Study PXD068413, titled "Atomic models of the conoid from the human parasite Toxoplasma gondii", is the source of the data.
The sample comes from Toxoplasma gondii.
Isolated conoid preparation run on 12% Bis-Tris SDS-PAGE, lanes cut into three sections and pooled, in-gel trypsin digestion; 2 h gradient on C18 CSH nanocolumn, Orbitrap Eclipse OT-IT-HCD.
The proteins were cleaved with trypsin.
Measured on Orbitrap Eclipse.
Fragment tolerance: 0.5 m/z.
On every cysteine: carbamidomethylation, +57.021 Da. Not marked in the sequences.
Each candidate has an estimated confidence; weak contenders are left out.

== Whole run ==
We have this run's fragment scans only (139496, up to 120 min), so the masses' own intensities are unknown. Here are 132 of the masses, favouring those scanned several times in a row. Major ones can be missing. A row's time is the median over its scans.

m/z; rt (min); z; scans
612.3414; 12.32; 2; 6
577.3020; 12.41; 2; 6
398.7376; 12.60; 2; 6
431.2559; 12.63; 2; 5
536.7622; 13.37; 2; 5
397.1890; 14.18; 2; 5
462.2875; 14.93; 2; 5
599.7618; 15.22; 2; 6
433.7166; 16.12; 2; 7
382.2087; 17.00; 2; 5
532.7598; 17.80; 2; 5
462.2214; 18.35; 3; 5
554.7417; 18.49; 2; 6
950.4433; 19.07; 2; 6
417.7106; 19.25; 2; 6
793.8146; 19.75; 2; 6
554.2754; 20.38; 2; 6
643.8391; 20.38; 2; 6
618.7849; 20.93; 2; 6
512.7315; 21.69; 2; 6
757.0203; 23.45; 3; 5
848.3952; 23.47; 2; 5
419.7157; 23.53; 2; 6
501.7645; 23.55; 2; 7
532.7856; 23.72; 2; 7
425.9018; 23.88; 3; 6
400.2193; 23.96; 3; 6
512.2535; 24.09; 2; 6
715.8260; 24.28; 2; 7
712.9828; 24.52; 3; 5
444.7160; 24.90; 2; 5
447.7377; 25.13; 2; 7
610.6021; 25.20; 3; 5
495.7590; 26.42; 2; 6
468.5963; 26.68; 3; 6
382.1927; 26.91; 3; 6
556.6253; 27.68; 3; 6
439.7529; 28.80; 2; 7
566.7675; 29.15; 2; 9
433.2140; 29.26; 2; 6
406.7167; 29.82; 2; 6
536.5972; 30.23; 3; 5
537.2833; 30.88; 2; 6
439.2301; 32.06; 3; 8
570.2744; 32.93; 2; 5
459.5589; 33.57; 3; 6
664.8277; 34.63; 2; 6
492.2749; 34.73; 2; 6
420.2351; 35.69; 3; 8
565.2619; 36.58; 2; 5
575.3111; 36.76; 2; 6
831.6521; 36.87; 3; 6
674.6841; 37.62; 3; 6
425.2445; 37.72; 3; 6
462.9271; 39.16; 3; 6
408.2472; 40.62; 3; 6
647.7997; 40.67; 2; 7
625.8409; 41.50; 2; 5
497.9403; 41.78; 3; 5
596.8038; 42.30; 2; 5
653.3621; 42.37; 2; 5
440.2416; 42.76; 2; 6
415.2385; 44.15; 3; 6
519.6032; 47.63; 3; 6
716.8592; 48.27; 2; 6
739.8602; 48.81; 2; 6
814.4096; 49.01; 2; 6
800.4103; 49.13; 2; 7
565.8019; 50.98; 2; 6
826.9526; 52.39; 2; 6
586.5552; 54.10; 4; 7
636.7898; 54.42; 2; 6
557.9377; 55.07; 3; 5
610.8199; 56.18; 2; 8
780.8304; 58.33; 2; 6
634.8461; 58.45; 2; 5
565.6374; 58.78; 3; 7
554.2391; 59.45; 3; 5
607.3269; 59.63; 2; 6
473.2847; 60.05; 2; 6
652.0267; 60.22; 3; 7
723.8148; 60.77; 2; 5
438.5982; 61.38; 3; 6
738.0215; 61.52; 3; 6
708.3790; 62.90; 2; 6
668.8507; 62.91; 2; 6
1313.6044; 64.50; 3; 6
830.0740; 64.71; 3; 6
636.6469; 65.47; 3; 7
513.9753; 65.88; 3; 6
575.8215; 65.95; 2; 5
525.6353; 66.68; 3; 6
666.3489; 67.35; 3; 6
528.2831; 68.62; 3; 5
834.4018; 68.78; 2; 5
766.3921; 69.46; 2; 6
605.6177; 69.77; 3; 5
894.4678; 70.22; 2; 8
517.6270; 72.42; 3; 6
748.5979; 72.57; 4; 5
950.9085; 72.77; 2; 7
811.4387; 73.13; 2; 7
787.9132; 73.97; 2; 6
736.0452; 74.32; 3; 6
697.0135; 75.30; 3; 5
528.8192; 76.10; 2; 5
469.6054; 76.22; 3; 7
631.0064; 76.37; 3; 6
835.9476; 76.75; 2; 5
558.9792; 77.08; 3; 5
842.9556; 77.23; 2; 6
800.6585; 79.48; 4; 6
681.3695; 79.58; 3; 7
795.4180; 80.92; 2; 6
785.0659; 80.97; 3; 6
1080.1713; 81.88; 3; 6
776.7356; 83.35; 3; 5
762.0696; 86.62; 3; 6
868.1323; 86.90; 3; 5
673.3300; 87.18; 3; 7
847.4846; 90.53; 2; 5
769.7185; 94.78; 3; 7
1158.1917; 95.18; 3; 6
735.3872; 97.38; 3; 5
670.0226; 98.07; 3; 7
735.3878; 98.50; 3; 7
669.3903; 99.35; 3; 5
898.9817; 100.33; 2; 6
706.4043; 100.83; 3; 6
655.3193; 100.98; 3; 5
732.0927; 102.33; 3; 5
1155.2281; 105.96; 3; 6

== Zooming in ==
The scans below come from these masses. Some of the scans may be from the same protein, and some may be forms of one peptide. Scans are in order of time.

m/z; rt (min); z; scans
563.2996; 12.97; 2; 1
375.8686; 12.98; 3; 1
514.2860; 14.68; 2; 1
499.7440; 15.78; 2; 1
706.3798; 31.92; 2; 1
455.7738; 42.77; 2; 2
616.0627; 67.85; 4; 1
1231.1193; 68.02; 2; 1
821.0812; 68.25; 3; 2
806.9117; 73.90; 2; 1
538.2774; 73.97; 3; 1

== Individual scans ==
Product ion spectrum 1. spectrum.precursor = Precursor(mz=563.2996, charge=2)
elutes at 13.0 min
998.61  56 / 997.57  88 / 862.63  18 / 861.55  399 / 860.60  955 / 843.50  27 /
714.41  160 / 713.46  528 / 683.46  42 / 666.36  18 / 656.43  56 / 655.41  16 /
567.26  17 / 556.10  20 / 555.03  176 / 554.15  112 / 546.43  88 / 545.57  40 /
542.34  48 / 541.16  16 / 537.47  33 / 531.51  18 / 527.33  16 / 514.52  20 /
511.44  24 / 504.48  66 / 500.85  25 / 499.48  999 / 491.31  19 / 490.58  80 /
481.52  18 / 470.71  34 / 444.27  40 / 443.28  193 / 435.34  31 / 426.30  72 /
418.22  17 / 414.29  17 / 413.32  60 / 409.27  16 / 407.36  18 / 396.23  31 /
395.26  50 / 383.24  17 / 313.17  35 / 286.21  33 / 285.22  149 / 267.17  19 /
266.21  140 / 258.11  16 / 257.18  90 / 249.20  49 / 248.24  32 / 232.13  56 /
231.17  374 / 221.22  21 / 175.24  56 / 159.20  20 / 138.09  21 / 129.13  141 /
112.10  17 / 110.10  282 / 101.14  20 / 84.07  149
Best candidate: KHFGNVPNGR, 99%
Marked peaks:
  101.14 a1
  110.10 H immonium
  175.24 y1
  248.24 b2-H2O
  249.20 b2-NH3
  266.21 b2
  395.26 b3-H2O
  413.32 b3
  414.29 b3+i
  426.30 y4-NH3
  443.28 y4
  444.27 y4+i
  499.48 y9²⁺
  542.34 y5
  554.15 precursor-H2O²⁺
  656.43 y6
  683.46 b6
  713.46 y7
  714.41 y7+i
  843.50 y8-NH3
  860.60 y8
  861.55 y8+i
  997.57 y9
  998.61 y9+i

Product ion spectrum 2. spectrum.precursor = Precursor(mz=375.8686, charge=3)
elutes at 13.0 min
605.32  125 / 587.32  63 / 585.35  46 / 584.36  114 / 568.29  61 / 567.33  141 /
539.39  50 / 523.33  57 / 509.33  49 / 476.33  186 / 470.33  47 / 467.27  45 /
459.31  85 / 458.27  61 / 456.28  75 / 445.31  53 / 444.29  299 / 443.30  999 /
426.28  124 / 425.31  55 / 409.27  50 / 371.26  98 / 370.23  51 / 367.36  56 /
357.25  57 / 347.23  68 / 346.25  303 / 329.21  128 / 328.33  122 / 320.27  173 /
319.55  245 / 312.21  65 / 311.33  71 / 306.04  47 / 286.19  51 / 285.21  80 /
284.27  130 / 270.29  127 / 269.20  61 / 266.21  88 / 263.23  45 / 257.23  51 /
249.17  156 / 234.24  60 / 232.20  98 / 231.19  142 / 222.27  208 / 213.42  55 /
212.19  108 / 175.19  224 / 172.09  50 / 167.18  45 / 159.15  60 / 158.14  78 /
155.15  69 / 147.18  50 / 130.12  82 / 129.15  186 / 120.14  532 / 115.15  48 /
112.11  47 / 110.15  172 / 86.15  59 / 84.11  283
The same neutral mass as scan 1, at another charge and at about the same time. The peaks in common include scan 1's b2, y1 and y4.
Best candidate: KHFGNVPNGR, 99%
Marked peaks:
  110.15 H immonium
  120.14 F immonium
  158.14 y1-NH3
  175.19 y1
  222.27 y4²⁺
  232.20 y2
  249.17 b2-NH3
  266.21 b2
  346.25 y3
  357.25 y7²⁺
  425.31 y4-H2O
  426.28 y4-NH3
  443.30 y4
  444.29 y4+i
  470.33 b4
  476.33 b9²⁺
  584.36 b5
  585.35 b5+i

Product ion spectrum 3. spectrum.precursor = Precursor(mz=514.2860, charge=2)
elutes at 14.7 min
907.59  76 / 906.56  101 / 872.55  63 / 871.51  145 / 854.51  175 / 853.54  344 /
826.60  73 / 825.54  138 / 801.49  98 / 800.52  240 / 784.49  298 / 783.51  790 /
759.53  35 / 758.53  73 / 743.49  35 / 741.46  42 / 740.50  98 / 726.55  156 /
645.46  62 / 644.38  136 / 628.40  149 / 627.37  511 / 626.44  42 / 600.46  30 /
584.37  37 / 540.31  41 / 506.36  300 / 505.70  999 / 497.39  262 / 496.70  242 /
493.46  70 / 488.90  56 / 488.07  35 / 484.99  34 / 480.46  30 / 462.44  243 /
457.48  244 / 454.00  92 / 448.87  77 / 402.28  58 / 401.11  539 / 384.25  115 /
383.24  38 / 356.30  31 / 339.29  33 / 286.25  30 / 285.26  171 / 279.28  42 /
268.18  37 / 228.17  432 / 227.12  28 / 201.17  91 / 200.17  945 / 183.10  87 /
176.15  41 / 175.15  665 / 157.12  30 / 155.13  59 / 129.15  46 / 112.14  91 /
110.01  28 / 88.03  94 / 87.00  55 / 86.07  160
Best candidate: NLGVSRPER, 99%
Marked peaks:
  86.07 L/I immonium
  157.12 y1-H2O
  175.15 y1
  200.17 a2
  228.17 b2
  268.18 b3-NH3
  279.28 y4²⁺
  285.26 b3
  356.30 a4
  383.24 y3-H2O
  384.25 b4
  401.11 y3
  402.28 y3+i
  457.48 y8²⁺
  505.70 precursor-H2O²⁺
  540.31 y4-NH3
  626.44 y5-H2O
  627.37 b6
  628.40 b6+i
  644.38 y5
  645.46 y5+i
  743.49 y6
  800.52 y7
  801.49 y7+i
  853.54 b8
  854.51 b8+i

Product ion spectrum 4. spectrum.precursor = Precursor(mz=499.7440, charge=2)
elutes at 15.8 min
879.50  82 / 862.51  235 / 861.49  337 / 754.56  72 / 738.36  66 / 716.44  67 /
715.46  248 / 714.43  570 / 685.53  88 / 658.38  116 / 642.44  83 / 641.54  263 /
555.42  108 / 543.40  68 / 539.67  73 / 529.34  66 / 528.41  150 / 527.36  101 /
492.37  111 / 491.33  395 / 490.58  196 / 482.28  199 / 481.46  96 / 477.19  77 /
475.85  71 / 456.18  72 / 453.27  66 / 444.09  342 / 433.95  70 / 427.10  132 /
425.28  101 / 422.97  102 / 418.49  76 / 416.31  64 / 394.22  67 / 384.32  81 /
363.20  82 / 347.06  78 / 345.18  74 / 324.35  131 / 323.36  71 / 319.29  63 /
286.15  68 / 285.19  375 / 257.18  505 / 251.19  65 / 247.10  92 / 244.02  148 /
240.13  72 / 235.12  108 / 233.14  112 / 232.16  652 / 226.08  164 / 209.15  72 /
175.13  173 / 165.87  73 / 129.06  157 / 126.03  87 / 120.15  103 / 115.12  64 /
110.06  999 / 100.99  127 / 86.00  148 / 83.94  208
Best candidate: HFGNVPN[Deamidated]GR, 98%
Marked peaks:
  120.15 F immonium
  175.13 y1
  232.16 y2
  257.18 a2
  285.19 b2
  347.06 y3
  384.32 b7²⁺
  444.09 y4
  456.18 b4
  543.40 y5
  555.42 b5
  714.43 y7
  715.46 y7+i
  861.49 y8
  862.51 y8+i

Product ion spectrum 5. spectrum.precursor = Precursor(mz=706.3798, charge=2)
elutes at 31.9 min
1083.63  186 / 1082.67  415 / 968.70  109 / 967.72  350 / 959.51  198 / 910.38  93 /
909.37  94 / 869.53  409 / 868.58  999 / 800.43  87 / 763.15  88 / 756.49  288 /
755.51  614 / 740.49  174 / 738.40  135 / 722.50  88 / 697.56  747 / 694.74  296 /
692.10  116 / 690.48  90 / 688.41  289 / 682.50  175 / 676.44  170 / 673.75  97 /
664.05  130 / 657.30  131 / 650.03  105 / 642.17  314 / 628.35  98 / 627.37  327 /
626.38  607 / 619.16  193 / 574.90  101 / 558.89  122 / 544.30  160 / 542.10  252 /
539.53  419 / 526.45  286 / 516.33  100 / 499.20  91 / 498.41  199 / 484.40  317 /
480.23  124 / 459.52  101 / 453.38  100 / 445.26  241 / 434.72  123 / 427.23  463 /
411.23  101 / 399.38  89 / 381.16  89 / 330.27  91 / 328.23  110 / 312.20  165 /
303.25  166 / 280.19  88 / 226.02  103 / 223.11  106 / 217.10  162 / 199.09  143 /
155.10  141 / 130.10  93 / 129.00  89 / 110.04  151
Best candidate: ESLDVLESHVRK, 99%
Marked peaks:
  110.04 H immonium
  199.09 b2-H2O
  217.10 b2
  303.25 y2
  312.20 b3-H2O
  330.27 b3
  427.23 b4-H2O
  445.26 b4
  484.40 y8²⁺
  516.33 a5
  539.53 y4
  542.10 y9²⁺
  544.30 b5
  626.38 y5
  627.37 y5+i
  642.17 y11²⁺
  657.30 b6
  697.56 precursor-H2O²⁺
  755.51 y6
  756.49 y6+i
  868.58 y7
  869.53 y7+i
  967.72 y8
  968.70 y8+i
  1082.67 y9
  1083.63 y9+i

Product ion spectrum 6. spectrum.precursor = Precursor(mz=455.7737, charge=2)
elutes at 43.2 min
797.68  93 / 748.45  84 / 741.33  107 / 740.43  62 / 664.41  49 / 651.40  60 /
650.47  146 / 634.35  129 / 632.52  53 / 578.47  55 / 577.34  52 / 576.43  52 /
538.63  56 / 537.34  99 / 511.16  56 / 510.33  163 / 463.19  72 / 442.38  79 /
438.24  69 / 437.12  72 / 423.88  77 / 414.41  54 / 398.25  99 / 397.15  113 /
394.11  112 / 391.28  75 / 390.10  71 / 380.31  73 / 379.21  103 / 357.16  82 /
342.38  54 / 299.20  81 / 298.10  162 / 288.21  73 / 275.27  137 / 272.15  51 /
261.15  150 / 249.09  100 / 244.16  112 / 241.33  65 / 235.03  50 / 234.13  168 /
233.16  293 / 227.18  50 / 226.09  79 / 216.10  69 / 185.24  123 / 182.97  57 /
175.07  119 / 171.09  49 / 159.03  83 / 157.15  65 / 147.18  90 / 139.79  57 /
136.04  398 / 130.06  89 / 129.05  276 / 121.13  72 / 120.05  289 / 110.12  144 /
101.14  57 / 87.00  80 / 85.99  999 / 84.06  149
Best candidate: LFIFDKK, 95%
Marked peaks:
  120.05 F immonium
  147.18 y1
  233.16 a2
  261.15 b2
  275.27 y2
  537.34 y4
  632.52 y5-H2O
  650.47 y5
  651.40 y5+i

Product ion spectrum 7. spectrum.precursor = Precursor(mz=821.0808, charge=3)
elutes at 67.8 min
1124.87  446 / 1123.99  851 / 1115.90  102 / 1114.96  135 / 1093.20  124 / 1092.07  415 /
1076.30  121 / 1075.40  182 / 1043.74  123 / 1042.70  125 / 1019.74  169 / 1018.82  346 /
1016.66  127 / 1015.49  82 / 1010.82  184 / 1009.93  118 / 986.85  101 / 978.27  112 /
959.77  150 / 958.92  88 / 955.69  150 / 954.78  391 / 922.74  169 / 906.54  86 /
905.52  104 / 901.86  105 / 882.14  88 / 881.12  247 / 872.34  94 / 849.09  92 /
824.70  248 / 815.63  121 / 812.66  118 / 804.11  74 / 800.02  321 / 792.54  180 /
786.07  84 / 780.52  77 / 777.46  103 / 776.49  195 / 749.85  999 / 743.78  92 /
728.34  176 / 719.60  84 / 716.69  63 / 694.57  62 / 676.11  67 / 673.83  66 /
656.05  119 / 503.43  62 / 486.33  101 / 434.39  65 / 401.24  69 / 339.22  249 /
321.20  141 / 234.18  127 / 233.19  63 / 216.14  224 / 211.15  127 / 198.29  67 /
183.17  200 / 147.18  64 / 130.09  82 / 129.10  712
Best candidate: SKPLQFISEM[Oxidation]LEHEGPTSLSSK, 99%
Marked peaks:
  129.10 y1-H2O
  147.18 y1
  198.29 b2-H2O
  216.14 b2
  234.18 y2
  321.20 y3
  434.39 y4
  503.43 y5-H2O
  716.69 y13²⁺
  719.60 y7
  749.85 y20³⁺
  776.49 y8
  777.46 y8+i
  824.70 y15²⁺
  881.12 y16²⁺
  905.52 y9
  954.78 y17²⁺
  1018.82 y18²⁺
  1042.70 y10
  1075.40 y19²⁺
  1123.99 y20²⁺

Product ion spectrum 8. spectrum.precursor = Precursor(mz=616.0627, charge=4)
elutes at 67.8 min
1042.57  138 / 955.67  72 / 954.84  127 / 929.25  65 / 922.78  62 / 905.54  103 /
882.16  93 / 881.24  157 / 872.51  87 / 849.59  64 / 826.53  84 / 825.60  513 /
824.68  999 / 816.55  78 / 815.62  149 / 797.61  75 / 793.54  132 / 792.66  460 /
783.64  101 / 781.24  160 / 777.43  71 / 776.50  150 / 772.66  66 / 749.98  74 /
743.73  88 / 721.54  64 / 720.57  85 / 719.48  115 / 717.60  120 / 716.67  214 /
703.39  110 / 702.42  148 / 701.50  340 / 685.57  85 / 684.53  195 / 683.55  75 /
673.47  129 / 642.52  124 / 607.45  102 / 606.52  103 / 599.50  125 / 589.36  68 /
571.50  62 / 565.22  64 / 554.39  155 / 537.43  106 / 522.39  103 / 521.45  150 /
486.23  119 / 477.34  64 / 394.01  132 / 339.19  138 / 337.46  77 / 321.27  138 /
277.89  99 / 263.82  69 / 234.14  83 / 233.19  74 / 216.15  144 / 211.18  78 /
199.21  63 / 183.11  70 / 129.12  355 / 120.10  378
Same neutral mass as scan 7, at another charge and at about the same time. Recurring here: scan 7's y7, y8, y9, y10, y13²⁺, y15²⁺, y16²⁺ and y17²⁺.
Best candidate: SKPLQFISEM[Oxidation]LEHEGPTSLSSK, 99%
Marked peaks:
  120.10 F immonium
  129.12 y1-H2O
  199.21 b2-NH3
  216.15 b2
  234.14 y2
  277.89 b5²⁺
  321.27 y3
  521.45 y5
  537.43 b5-NH3
  554.39 b5
  589.36 b10²⁺
  673.47 a6 or y18-H2O³⁺
  683.55 b6-H2O
  684.53 b6-NH3
  685.57 b6-NH3+i
  701.50 b6
  716.67 y13²⁺
  719.48 y7
  776.50 y8
  777.43 y8+i
  781.24 y14²⁺
  797.61 b7-NH3
  815.62 y15-H2O²⁺
  824.68 y15²⁺
  881.24 y16²⁺
  905.54 y9
  954.84 y17²⁺
  1042.57 y10

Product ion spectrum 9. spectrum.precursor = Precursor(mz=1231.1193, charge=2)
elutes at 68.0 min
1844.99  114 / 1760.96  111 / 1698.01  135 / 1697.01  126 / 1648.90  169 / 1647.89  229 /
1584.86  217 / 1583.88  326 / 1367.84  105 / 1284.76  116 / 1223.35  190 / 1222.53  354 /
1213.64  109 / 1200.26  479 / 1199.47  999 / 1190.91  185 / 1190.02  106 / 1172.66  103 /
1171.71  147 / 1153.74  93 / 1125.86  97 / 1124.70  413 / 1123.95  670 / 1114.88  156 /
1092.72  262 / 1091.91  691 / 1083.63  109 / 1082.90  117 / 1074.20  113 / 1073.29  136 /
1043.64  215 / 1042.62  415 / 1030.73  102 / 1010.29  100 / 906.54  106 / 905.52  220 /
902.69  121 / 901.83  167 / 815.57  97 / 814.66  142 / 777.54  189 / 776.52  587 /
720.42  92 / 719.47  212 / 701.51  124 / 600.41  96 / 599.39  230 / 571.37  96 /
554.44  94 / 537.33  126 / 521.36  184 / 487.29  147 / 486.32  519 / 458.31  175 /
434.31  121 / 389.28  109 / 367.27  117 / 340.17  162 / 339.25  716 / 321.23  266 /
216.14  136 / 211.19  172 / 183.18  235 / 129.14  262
Same neutral mass as scan 8, at another charge and at about the same time. The peaks in common include that scan's b5, b6, y3, y5, y7, y8, y9 and y10.
Best candidate: SKPLQFISEM[Oxidation]LEHEGPTSLSSK, 99%
Marked peaks:
  129.14 y1-H2O
  216.14 b2
  321.23 y3
  434.31 y4
  521.36 y5
  537.33 b5-NH3
  554.44 b5
  701.51 b6
  719.47 y7
  720.42 y7+i
  776.52 y8
  777.54 y8+i
  814.66 b7
  905.52 y9
  906.54 y9+i
  1030.73 b9
  1042.62 y10
  1043.64 y10+i
  1123.95 y20²⁺
  1171.71 y11
  1172.66 y11+i
  1222.53 precursor-H2O²⁺
  1284.76 y12
  1647.89 y15
  1648.90 y15+i
  1760.96 y16

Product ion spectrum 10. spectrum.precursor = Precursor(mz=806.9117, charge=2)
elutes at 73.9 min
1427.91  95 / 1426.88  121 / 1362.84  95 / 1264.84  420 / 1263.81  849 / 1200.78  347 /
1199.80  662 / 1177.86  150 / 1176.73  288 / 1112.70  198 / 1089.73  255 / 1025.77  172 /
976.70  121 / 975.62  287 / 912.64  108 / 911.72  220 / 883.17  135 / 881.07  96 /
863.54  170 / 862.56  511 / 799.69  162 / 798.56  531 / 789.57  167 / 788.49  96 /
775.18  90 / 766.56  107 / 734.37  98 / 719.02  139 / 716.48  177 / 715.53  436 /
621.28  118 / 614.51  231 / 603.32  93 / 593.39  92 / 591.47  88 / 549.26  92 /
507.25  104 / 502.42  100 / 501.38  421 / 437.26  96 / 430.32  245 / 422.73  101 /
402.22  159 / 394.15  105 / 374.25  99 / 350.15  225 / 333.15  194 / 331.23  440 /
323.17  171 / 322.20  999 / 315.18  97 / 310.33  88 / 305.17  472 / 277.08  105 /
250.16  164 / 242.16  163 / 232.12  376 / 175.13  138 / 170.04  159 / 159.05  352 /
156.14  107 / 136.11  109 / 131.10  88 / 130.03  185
Best candidate: WYSSNLM[Oxidation]TLAVVGR, 99%
Marked peaks:
  136.11 Y immonium
  175.13 y1
  232.12 y2
  322.20 a2
  331.23 y3
  350.15 b2
  430.32 y4
  437.26 b3
  501.38 y5
  502.42 y5+i
  614.51 y6
  621.28 b5-NH3
  715.53 y7
  716.48 y7+i
  734.37 b6-NH3
  862.56 y8
  863.54 y8+i
  975.62 y9
  976.70 y9+i
  1089.73 y10
  1112.70 b9
  1176.73 y11
  1177.86 y11+i
  1263.81 y12
  1264.84 y12+i
  1426.88 y13
  1427.91 y13+i

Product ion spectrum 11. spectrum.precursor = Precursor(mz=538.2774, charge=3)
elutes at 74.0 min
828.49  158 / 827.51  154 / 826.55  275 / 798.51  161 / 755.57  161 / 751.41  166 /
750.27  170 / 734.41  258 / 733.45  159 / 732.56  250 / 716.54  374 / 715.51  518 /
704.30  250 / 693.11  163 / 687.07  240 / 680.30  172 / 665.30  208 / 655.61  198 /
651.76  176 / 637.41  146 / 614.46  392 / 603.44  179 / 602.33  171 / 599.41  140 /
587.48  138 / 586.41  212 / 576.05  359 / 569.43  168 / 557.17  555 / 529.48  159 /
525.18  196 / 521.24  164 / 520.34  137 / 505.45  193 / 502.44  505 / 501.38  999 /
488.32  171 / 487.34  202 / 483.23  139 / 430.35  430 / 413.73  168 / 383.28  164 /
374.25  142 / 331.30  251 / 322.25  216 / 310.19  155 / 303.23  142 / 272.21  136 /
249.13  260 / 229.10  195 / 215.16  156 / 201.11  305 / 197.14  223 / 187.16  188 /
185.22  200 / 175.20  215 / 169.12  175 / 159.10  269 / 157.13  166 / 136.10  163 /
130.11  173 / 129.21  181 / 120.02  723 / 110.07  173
The same neutral mass as scan 10, at another charge and at about the same time. Recurring here: scan 10's y1, y3, y4, y5, y6 and y7.
Best candidate: WYSSNLM[Oxidation]TLAVVGR, 99%
Marked peaks:
  136.10 Y immonium
  157.13 y1-H2O
  175.20 y1
  215.16 y2-NH3
  322.25 a2
  331.30 y3
  430.35 y4
  501.38 y5
  557.17 b9²⁺
  614.46 y6
  715.51 y7
  734.41 b6-NH3

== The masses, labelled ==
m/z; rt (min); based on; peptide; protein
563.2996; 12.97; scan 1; KHFGNVPNGR; TLN1
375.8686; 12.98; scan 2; KHFGNVPNGR; TLN1
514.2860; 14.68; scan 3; NLGVSRPER; TLN1
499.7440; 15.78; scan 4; HFGNVPN[Deamidated]GR; TLN1
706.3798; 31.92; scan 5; ESLDVLESHVRK; TLN1
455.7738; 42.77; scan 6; LFIFDKK; TLN1
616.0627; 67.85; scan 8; SKPLQFISEM[Oxidation]LEHEGPTSLSSK; TLN1
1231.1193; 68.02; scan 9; SKPLQFISEM[Oxidation]LEHEGPTSLSSK; TLN1
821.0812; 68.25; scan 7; SKPLQFISEM[Oxidation]LEHEGPTSLSSK; TLN1
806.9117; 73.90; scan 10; WYSSNLM[Oxidation]TLAVVGR; TLN1
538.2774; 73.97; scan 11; WYSSNLM[Oxidation]TLAVVGR; TLN1

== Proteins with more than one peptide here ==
- Scans 1, 2, 3, 4, 5, 6, 7, 8, 9, 10 and 11: 7 peptides of Rhoptry metalloprotease toxolysin TLN1 (TLN1, S8G9G0). These scans cover residues 265-299, 350-371, 423-431 and 502-508 of its 1645 residues.